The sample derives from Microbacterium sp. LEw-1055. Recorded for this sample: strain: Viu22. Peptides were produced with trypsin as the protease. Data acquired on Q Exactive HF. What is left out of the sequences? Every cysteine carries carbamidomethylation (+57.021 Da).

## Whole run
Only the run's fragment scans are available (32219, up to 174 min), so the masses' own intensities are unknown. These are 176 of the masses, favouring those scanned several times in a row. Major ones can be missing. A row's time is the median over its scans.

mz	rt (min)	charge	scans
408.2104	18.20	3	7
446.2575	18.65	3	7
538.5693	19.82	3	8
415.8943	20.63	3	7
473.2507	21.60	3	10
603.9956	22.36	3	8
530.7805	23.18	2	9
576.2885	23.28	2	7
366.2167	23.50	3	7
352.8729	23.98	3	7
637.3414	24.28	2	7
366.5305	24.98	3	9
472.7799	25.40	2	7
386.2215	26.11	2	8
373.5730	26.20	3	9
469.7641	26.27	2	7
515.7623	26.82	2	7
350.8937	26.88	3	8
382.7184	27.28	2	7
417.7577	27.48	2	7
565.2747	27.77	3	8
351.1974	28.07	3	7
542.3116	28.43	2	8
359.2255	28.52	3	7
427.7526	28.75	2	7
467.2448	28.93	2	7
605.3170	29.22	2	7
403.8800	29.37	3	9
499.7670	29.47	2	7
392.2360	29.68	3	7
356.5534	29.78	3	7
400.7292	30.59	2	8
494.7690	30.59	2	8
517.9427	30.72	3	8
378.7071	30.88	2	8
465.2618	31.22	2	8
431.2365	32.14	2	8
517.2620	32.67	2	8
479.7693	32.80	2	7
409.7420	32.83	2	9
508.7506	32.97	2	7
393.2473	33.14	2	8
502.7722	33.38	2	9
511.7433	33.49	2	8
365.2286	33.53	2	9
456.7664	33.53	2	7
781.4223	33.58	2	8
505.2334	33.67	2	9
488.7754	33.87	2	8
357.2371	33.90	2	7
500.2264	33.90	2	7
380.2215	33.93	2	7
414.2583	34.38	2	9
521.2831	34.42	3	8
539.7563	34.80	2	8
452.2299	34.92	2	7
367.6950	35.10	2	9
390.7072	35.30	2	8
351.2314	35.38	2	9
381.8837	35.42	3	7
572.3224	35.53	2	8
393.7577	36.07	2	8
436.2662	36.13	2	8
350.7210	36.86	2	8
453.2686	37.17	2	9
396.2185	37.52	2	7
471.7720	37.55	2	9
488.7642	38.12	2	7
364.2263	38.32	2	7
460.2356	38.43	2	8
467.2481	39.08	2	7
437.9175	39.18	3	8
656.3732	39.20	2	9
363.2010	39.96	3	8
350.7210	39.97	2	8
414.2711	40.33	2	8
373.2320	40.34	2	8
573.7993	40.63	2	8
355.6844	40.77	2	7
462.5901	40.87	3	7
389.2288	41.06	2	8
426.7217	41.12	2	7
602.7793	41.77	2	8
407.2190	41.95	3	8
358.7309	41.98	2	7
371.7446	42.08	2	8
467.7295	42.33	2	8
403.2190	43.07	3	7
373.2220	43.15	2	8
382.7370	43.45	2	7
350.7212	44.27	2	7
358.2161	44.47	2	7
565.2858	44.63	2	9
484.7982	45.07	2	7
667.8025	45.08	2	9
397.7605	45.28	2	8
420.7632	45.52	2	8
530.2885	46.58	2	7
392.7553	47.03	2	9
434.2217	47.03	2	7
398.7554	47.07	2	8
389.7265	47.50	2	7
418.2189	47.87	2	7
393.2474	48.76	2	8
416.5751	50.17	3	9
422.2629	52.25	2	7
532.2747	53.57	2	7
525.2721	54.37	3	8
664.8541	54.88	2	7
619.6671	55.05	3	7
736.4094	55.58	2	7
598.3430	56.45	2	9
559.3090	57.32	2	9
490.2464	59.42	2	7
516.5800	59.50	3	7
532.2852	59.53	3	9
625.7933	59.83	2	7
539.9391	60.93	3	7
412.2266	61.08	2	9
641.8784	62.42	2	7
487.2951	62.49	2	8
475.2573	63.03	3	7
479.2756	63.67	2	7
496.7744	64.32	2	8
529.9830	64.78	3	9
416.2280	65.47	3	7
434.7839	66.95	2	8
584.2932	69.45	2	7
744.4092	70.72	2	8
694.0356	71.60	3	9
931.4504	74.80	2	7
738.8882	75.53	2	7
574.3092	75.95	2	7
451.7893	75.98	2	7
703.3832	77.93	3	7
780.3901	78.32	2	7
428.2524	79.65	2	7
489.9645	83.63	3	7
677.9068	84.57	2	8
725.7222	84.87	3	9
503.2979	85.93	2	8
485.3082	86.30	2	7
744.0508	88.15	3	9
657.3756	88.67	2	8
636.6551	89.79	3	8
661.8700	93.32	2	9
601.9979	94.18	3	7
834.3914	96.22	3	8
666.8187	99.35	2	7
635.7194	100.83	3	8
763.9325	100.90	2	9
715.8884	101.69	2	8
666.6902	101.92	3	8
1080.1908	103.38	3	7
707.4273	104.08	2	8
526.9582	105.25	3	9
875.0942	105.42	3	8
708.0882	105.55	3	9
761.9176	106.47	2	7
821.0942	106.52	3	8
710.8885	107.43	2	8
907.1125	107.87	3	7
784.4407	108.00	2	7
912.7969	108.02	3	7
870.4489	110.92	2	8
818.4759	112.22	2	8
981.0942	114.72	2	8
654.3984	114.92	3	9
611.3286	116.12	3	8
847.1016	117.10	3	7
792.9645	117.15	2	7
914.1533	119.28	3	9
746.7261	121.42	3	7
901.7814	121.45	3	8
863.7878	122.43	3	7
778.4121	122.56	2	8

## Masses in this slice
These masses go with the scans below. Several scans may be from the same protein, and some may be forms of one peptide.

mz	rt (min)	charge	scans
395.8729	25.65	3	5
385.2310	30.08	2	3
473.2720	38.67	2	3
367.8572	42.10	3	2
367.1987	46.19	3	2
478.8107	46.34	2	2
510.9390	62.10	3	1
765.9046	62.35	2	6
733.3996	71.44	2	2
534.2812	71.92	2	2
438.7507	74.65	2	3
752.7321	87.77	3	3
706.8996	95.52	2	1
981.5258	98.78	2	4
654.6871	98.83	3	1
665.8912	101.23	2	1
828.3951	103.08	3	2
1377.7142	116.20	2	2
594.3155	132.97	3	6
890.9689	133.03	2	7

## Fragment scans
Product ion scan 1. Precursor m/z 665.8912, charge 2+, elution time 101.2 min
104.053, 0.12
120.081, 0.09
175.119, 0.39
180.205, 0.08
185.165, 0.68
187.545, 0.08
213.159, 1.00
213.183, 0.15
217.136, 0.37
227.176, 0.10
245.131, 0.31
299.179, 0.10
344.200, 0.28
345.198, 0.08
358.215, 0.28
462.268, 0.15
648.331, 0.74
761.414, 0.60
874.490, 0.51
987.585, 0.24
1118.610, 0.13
Identified fragments:
175.119  y1
462.268  y4
648.331  y6
761.414  y7
874.490  y8
987.585  y9
213.159  b2
344.200  b3
185.165  a2
217.136  int LM-CO
227.176  int LL
245.131  int LM
358.215  int LML
104.053  imm M
Top candidate: VLMLLLGESSIR
Assignment confidence: high
Not ruled out: none found
Protein: Aspartate--tRNA ligase (aspS, A0A147F8X5, Microbacterium testaceum)

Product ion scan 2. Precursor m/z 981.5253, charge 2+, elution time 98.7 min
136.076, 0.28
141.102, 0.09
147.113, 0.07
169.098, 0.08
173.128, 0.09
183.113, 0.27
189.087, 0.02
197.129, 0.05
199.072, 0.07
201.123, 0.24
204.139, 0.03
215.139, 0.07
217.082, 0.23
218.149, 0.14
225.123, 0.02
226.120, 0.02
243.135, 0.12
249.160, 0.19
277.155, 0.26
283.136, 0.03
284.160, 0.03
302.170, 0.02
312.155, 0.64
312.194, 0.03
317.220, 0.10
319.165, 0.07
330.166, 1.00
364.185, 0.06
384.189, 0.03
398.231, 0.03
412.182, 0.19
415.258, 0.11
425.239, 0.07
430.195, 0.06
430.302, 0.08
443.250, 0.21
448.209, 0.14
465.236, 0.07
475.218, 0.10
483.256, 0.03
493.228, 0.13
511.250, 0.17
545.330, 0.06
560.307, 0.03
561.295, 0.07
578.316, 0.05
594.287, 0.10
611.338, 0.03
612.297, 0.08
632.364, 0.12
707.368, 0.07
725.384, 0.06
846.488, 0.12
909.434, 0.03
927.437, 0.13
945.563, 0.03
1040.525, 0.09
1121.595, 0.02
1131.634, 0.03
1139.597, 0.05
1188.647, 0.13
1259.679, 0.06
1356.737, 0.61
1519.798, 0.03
Identified fragments:
147.113  y1
218.149  y2
317.220  y3
430.302  y4
545.330  y5
632.364  y6
846.488  y8
945.563  y9
1131.634  y11
1188.647  y12
1259.679  y13
1356.737  y14
1519.798  y15
201.123  b2
330.166  b3
443.250  b4
183.113  b2-H2O
312.155  b3-H2O
425.239  b4-H2O
173.128  a2
302.170  a3
415.258  a4
141.102  int PA-CO
169.098  int PA
189.087  int SE-CO
197.129  int TI-H2O
199.072  int SE-H2O
215.139  int TI
217.082  int SE
225.123  int EL-H2O
226.120  int PAG
243.135  int EL
249.160  int LY-CO
277.155  int LY
412.182  int PAGGE
493.228  int SELY
511.250  int PAGGEV
136.076  imm Y
Top candidate: LSELYPAGGEVTISDLVAK
Assignment confidence: high
Not ruled out: none found

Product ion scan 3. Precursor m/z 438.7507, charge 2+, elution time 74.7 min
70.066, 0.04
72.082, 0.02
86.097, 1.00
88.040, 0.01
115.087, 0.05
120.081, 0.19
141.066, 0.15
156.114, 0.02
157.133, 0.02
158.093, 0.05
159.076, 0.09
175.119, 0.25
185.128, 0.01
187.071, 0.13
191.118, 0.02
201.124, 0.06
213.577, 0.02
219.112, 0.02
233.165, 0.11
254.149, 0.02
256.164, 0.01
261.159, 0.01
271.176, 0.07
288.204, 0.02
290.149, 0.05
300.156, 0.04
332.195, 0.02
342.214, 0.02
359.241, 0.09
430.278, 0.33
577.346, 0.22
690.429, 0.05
Identified fragments:
175.119  y1
288.204  y2
359.241  y3
430.278  y4
577.346  y5
690.429  y6
187.071  b2
300.156  b3
158.093  y1-NH3
271.176  y2-NH3
342.214  y3-NH3
159.076  a2
157.133  int AI-CO
185.128  int AI
191.118  int FA-CO
219.112  int FA
233.165  int LF-CO
256.164  int AAI
261.159  int LF
290.149  int FAA
332.195  int LFA
86.097  imm L/I
88.040  imm D
120.081  imm F
Top candidate: ADLFAAIR
Assignment confidence: high
Not ruled out: none found

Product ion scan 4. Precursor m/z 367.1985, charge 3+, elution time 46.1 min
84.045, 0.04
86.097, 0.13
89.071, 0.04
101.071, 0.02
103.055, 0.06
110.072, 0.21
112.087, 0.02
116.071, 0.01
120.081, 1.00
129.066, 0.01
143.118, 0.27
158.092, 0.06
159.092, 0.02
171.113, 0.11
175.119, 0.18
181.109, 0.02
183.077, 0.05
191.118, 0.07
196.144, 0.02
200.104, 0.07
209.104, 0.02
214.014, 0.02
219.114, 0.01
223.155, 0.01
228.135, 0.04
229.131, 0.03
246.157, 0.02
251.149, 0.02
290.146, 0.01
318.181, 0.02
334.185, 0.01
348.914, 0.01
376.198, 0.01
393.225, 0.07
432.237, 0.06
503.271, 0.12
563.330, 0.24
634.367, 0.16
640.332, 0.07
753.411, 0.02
Identified fragments:
175.119  y1
432.237  y3
503.271  y4
640.332  y5
753.411  y6
219.114  b2
158.092  y1-NH3
191.118  a2
181.109  int HA-CO
200.104  int AQ
209.104  int HA
223.155  int LH-CO
251.149  int LH
393.225  int LHAA
84.045  imm Q-NH3
86.097  imm L/I
101.071  imm Q
110.072  imm H
112.087  imm R-NH3
120.081  imm F
159.092  imm W
Top candidate: FAQLHAAWR
Assignment confidence: fairly high
Not ruled out: none found
Protein: ABC transporter (DC432_00020, A0A2T7WZ32, Microbacterium testaceum)

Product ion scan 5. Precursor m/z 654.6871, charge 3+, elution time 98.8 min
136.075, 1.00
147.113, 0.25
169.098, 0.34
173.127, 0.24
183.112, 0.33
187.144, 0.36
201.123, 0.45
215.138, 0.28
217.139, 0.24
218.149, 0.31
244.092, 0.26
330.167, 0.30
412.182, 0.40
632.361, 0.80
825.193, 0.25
Same neutral mass as scan 2, at another charge and at about the same time. Shared peaks include scan 2's b2, b3, y1, y2 and y6.
Identified fragments:
147.113  y1
218.149  y2
632.361  y6
201.123  b2
330.167  b3
183.112  b2-H2O
173.127  a2
169.098  int PA
187.144  int TI-CO
215.138  int TI
244.092  int GGE
412.182  int PAGGE
136.075  imm Y
Top candidate: LSELYPAGGEVTISDLVAK
Assignment confidence: fairly high
Not ruled out: none found

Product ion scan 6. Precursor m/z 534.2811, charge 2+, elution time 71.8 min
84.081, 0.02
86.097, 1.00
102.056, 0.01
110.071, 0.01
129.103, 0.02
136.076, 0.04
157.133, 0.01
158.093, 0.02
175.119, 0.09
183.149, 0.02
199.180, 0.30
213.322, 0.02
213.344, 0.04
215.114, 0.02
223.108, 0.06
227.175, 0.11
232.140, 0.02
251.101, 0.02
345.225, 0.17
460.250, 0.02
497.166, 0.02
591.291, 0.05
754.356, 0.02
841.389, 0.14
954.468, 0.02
Identified fragments:
175.119  y1
232.140  y2
345.225  y3
460.250  y4
591.291  y5
754.356  y6
841.389  y7
954.468  y8
227.175  b2
158.093  y1-NH3
215.114  y2-NH3
199.180  a2
223.108  int SY-CO
251.101  int SY
497.166  int SYMD
86.097  imm L/I
136.076  imm Y
Top candidate: ILSYMDIGR
Assignment confidence: high
Not ruled out: none found

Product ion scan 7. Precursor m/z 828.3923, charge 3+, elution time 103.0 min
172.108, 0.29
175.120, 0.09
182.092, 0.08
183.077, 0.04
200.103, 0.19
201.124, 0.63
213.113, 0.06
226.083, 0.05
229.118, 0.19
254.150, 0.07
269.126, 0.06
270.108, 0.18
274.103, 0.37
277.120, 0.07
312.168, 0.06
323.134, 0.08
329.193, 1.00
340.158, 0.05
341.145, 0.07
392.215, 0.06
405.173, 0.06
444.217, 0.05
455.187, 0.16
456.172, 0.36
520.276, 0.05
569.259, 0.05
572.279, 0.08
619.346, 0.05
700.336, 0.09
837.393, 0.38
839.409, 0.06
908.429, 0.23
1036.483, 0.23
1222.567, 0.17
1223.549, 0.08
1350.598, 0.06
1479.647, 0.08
Identified fragments:
175.120  y1
329.193  y3
444.217  y4
572.279  y5
700.336  y6
837.393  y7
908.429  y8
1036.483  y9
1222.567  y10
1479.647  y12
200.103  b2
312.168  y3-NH3
182.092  b2-H2O
183.077  b2-NH3
269.126  b3-H2O
270.108  b3-NH3
340.158  b4-H2O
341.145  b4-NH3
455.187  b5-H2O
456.172  b5-NH3
569.259  b6-NH3
839.409  b9-H2O
172.108  a2
201.124  int SL
229.118  int DL
274.103  int SAD
277.120  int FE
405.173  int FEQ
Top candidate: QASADLASLFEQWQAHQQDGPR
Assignment confidence: high
Not ruled out: none found

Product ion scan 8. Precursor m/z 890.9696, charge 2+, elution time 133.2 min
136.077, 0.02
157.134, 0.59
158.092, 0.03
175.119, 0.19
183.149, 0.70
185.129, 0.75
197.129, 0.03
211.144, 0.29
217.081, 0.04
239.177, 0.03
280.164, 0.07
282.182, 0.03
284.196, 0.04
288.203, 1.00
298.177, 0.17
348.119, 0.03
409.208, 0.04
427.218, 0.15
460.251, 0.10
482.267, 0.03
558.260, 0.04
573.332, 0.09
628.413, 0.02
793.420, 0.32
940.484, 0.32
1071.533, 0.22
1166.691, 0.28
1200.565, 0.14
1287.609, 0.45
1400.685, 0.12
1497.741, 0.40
Identified fragments:
175.119  y1
288.203  y2
460.251  y4
573.332  y5
793.420  y7
940.484  y8
1071.533  y9
1200.565  y10
1287.609  y11
1400.685  y12
1497.741  y13
185.129  b2
284.196  b3
158.092  y1-NH3
157.134  a2
183.149  int PL-CO
197.129  int VP
211.144  int PL
217.081  int SE
280.164  int PLS-H2O
298.177  int PLS
348.119  int SEM
427.218  int PLSE
558.260  int PLSEM
136.077  imm Y
Top candidate: ALVPLSEMFGYIGDLR
Assignment confidence: high
Not ruled out: none found

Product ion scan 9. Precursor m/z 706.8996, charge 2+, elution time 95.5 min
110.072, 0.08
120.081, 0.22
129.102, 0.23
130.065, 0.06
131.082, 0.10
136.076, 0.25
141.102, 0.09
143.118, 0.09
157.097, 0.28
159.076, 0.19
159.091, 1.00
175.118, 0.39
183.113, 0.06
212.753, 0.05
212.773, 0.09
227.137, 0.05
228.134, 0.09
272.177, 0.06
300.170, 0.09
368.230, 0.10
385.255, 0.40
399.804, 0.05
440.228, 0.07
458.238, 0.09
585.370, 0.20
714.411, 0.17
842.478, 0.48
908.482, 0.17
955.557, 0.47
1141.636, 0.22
Identified fragments:
175.118  y1
385.255  y3
585.370  y5
714.411  y6
842.478  y7
955.557  y8
1141.636  y9
159.076  b2
458.238  b4
368.230  y3-NH3
440.228  b4-H2O
131.082  a2
272.177  int LW-CO
300.170  int LW
159.091  imm W
Top candidate: SALWLQESIPLR
Assignment confidence: high
Not ruled out: none found

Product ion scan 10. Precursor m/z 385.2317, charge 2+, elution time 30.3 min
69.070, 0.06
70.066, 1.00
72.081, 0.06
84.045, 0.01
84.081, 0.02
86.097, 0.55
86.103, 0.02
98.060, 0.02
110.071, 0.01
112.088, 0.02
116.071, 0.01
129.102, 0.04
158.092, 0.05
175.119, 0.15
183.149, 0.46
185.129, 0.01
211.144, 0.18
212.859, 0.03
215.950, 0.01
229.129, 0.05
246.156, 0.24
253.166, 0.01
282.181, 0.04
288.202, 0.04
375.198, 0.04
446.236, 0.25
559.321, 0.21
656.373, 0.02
Identified fragments:
175.119  y1
246.156  y2
375.198  y3
446.236  y4
559.321  y5
656.373  y6
211.144  b2
158.092  y1-NH3
229.129  y2-NH3
183.149  a2
185.129  int LA
282.181  int PLA
70.066  imm P
84.045  imm E-H2O
86.097  imm L/I
112.088  imm R-NH3
Top candidate: IPLAEAR
Assignment confidence: high
Not ruled out: none found
Protein: Aspartate--tRNA ligase (aspS, A0A147F8X5, Microbacterium testaceum)

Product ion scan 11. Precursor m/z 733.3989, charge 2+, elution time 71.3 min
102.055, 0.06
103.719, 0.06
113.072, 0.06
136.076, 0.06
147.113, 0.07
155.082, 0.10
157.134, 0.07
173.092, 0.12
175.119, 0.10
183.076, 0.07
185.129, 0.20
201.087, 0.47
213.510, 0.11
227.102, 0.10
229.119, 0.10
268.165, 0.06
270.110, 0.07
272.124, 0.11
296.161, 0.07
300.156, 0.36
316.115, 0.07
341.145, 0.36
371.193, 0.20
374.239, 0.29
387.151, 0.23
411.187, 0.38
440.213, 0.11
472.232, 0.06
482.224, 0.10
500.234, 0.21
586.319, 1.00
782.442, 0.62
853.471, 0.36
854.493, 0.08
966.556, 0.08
Identified fragments:
147.113  y1
374.239  y4
586.319  y6
782.442  y8
853.471  y9
966.556  y10
201.087  b2
500.234  b5
183.076  b2-H2O
296.161  b3-H2O
411.187  b4-H2O
482.224  b5-H2O
102.055  a1
173.092  a2
157.134  int AI-CO
185.129  int AI
229.119  int ID
268.165  int APV
270.110  int PDG
300.156  int AID
341.145  int PDGA
371.193  int AIDA
440.213  int PDGAV
Top candidate: EAIDALAPVPDGAVK
Assignment confidence: high
Not ruled out: none found

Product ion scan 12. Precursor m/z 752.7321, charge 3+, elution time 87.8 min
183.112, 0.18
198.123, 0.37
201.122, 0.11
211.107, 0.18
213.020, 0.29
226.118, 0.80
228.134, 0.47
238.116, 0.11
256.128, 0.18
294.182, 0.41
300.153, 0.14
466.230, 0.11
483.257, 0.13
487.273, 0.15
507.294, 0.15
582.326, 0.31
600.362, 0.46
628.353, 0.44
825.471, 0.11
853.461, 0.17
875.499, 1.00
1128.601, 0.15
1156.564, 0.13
Identified fragments:
294.182  y2
507.294  y4
875.499  y8
228.134  b2
1156.564  b11
211.107  b2-NH3
256.128  int PGT
483.257  int PGTIN
582.326  int PGTINV
628.353  int PGRGFL
Top candidate: INGEDPGRGFLPQPGTINVFK
Assignment confidence: fairly high
Not ruled out: none found

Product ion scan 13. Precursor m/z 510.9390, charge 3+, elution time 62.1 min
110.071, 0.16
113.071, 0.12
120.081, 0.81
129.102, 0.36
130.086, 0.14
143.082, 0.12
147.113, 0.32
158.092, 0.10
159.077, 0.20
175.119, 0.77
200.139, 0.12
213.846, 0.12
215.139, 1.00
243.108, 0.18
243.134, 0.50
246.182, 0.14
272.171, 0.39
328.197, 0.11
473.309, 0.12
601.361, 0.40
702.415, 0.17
Identified fragments:
147.113  y1
246.182  y2
473.309  y4
702.415  y7
243.134  b2
129.102  y1-H2O
130.086  y1-NH3
215.139  a2
159.077  int TG
243.108  int GAN
Top candidate: LELTGDEATGANIVK
Assignment confidence: fairly high
Not ruled out: none found

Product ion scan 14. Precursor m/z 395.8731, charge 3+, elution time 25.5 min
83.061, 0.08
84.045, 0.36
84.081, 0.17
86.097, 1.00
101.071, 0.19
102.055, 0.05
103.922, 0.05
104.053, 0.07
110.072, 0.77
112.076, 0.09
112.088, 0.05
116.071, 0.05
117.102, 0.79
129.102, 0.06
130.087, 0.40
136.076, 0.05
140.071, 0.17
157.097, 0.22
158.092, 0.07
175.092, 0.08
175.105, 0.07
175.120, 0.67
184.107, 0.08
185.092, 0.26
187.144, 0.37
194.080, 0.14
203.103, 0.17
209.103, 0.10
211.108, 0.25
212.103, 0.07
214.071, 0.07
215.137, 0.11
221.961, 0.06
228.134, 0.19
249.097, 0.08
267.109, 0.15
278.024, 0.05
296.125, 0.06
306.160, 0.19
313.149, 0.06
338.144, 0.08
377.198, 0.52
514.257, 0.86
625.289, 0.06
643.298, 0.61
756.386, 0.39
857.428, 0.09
Identified fragments:
175.120  y1
306.160  y2
377.198  y3
514.257  y4
643.298  y5
756.386  y6
857.428  y7
228.134  b2
158.092  y1-NH3
625.289  y5-H2O
313.149  y5-H2O²⁺
211.108  b2-NH3
185.092  int TT-H2O
187.144  int TL-CO
203.103  int TT
209.103  int HA
215.137  int TL
249.097  int EH-H2O
267.109  int EH
338.144  int EHA
84.045  imm E-H2O
86.097  imm L/I
101.071  imm Q
102.055  imm E
104.053  imm M
110.072  imm H
112.088  imm R-NH3
Top candidate: VQTTLEHAMR
Assignment confidence: high
Not ruled out: none found
Protein: Aspartate--tRNA ligase (aspS, A0A147F8X5, Microbacterium testaceum)

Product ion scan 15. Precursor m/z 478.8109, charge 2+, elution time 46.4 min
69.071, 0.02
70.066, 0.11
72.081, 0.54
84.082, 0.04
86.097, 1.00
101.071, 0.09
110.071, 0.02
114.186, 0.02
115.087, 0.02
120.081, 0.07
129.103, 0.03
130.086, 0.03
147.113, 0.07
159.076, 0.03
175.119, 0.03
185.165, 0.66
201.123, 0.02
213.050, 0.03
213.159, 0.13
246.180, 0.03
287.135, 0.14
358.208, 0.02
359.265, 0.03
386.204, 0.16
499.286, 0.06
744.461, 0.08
Identified fragments:
147.113  y1
246.180  y2
359.265  y3
744.461  y7
213.159  b2
499.286  b5
129.103  y1-H2O
130.086  y1-NH3
185.165  a2
159.076  int SA
201.123  int IS
287.135  int SAQ
386.204  int SAQV
72.081  imm V
84.082  imm K-NH3
86.097  imm L/I
101.071  imm Q
Top candidate: VISAQVIVK
Assignment confidence: high
Not ruled out: none found
Protein: ABC transporter (DC432_00020, A0A2T7WZ32, Microbacterium testaceum)

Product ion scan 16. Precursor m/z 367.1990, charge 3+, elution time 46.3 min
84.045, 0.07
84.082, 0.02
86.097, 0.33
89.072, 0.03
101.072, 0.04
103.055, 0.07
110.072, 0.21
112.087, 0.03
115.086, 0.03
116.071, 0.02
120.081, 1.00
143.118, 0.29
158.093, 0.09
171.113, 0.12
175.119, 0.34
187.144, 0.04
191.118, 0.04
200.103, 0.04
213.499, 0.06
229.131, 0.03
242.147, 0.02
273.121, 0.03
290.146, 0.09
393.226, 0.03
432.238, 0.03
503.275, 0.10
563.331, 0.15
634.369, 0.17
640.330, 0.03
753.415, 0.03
The same precursor as scan 4 and at about the same time. Shared peaks include scan 4's y1, y3, y4, y5 and y6.
Identified fragments:
175.119  y1
432.238  y3
503.275  y4
640.330  y5
753.415  y6
158.093  y1-NH3
191.118  a2
200.103  int AQ
393.226  int LHAA
84.045  imm Q-NH3
86.097  imm L/I
101.072  imm Q
110.072  imm H
112.087  imm R-NH3
120.081  imm F
Top candidate: FAQLHAAWR
Assignment confidence: high
Not ruled out: none found
Protein: ABC transporter (DC432_00020, A0A2T7WZ32, Microbacterium testaceum)

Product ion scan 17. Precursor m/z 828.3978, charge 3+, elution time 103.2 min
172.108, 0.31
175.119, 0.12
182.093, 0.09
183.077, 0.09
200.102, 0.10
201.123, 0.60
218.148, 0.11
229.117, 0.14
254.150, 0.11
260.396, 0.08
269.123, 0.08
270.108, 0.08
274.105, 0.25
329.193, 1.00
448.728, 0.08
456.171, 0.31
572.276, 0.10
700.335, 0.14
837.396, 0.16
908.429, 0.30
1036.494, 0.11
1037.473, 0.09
The same precursor as scan 7 and at about the same time. Recurring here: that scan's b2, y1, y3, y5, y6, y7, y8 and y9.
Identified fragments:
175.119  y1
329.193  y3
572.276  y5
700.335  y6
837.396  y7
908.429  y8
1036.494  y9
200.102  b2
182.093  b2-H2O
183.077  b2-NH3
269.123  b3-H2O
270.108  b3-NH3
456.171  b5-NH3
172.108  a2
201.123  int SL
229.117  int DL
274.105  int SAD
Top candidate: QASADLASLFEQWQAHQQDGPR
Assignment confidence: fairly high
Not ruled out: none found

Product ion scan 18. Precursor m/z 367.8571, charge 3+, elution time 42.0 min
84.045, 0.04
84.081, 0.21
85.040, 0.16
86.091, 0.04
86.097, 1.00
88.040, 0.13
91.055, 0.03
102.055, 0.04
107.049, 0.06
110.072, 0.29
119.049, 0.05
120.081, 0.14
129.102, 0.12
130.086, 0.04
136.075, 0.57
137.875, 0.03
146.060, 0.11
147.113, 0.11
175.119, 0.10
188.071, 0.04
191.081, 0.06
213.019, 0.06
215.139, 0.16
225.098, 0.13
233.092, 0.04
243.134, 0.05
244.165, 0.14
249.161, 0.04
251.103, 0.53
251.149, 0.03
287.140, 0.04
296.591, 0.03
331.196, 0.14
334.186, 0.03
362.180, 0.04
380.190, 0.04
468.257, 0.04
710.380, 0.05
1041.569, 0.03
Identified fragments:
147.113  y1
244.165  y2
331.196  y3
468.257  y4
710.380  y6
129.102  y1-H2O
130.086  y1-NH3
88.040  a1
251.103  a2
362.180  p-NH3³⁺
215.139  int IE-CO
225.098  int HS
243.134  int IE
251.149  int LH
380.190  int ELH
84.045  imm E-H2O
84.081  imm K-NH3
86.097  imm L/I
102.055  imm E
110.072  imm H
136.075  imm Y
Top candidate: DYIELHSPK
Assignment confidence: fairly high
Not ruled out: DYIEIHSPK - very low
Leucine and isoleucine cannot be told apart here.
Protein: a variant or close relative of Aspartate--tRNA ligase (aspS, A0A147F8X5, Microbacterium testaceum)

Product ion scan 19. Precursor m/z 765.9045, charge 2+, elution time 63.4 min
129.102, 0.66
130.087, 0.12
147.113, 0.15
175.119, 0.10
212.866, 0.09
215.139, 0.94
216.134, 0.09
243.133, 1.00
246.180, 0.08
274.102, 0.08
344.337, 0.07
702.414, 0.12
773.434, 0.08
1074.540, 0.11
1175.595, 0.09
The same neutral mass as scan 13, in a different charge state. Shared peaks include that scan's b2, y1, y2 and y7.
Identified fragments:
147.113  y1
246.180  y2
702.414  y7
1074.540  y11
1175.595  y12
243.133  b2
129.102  y1-H2O
130.087  y1-NH3
215.139  a2
274.102  int TGD
Top candidate: LELTGDEATGANIVK
Assignment confidence: fairly high
Not ruled out: none found

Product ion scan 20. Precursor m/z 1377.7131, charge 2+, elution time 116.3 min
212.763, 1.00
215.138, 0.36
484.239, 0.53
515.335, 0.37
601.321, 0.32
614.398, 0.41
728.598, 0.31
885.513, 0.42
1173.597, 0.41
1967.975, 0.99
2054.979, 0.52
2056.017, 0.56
Identified fragments:
515.335  y4
614.398  y5
885.513  y8
1967.975  y20
215.138  b2
601.321  b6
484.239  b5-H2O
Top candidate: TLASEVVSPSGEVLAAAGDDVGDVLINR
Assignment confidence: low
Not ruled out: none found

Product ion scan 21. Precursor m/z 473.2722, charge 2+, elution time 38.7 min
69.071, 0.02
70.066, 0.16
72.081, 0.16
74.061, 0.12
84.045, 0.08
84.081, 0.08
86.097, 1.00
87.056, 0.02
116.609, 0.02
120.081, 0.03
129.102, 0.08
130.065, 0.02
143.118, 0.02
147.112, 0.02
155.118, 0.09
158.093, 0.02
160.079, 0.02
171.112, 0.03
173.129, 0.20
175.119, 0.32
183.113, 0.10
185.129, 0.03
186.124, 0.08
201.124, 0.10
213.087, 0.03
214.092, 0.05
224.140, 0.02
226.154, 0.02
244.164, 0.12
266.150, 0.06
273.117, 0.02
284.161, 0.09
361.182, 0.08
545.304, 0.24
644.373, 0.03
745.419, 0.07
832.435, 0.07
Identified fragments:
175.119  y1
361.182  y3
545.304  y5
644.373  y6
745.419  y7
201.124  b2
158.093  y1-NH3
273.117  y2-NH3
183.113  b2-H2O
284.161  b3-H2O
173.129  a2
143.118  int VA-CO
171.112  int VA
185.129  int AI
72.081  imm V
74.061  imm T
86.097  imm L/I
Top candidate: LSTVAIADR
Assignment confidence: high
Not ruled out: none found
Protein: ABC transporter (DC432_00020, A0A2T7WZ32, Microbacterium testaceum)

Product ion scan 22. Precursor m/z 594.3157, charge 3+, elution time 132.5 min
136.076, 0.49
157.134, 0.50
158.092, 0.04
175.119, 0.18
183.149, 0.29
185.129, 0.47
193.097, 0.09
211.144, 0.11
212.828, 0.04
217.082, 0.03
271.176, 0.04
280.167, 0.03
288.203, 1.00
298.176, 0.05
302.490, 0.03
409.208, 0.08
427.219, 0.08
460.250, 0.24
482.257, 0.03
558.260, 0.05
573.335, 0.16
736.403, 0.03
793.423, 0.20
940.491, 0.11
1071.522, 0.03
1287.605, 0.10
The same neutral mass as scan 8, in a different charge state. Recurring here: that scan's y1, y2, y4, y5, y7, y8, y9 and y11.
Identified fragments:
175.119  y1
288.203  y2
460.250  y4
573.335  y5
736.403  y6
793.423  y7
940.491  y8
1071.522  y9
1287.605  y11
185.129  b2
158.092  y1-NH3
271.176  y2-NH3
157.134  a2
183.149  int PL-CO
211.144  int PL
217.082  int SE
280.167  int PLS-H2O
298.176  int PLS
427.219  int PLSE
558.260  int PLSEM
136.076  imm Y
Top candidate: ALVPLSEMFGYIGDLR
Assignment confidence: high
Not ruled out: none found

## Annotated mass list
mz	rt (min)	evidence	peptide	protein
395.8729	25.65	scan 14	VQTTLEHAMR	aspS
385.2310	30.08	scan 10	IPLAEAR	aspS
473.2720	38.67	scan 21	LSTVAIADR	ABC transporter (A0A2T7WZ32)
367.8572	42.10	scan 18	DYIELHSPK	a variant or close relative of aspS
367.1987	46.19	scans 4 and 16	FAQLHAAWR	ABC transporter (A0A2T7WZ32)
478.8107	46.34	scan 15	VISAQVIVK	ABC transporter (A0A2T7WZ32)
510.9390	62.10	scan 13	LELTGDEATGANIVK	-
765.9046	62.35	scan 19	LELTGDEATGANIVK	-
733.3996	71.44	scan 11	EAIDALAPVPDGAVK	-
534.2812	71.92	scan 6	ILSYMDIGR	-
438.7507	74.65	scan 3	ADLFAAIR	-
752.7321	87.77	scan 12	INGEDPGRGFLPQPGTINVFK	-
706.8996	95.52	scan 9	SALWLQESIPLR	-
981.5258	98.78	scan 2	LSELYPAGGEVTISDLVAK	-
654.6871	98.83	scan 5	LSELYPAGGEVTISDLVAK	-
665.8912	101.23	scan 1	VLMLLLGESSIR	aspS
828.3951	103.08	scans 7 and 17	QASADLASLFEQWQAHQQDGPR	-
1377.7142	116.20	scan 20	TLASEVVSPSGEVLAAAGDDVGDVLINR (uncertain)	-
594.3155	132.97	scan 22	ALVPLSEMFGYIGDLR	-
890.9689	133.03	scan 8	ALVPLSEMFGYIGDLR	-

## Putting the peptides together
- Scans 1, 10, 14 and 18: 4 peptides of Aspartate--tRNA ligase (aspS, A0A147F8X5, Microbacterium testaceum) or of its close relatives.
- Scans 4, 15, 16 and 21: 3 peptides of ABC transporter (DC432_00020, A0A2T7WZ32, Microbacterium testaceum). These scans cover residues 219-227, 560-568 and 593-601 of its 605 residues.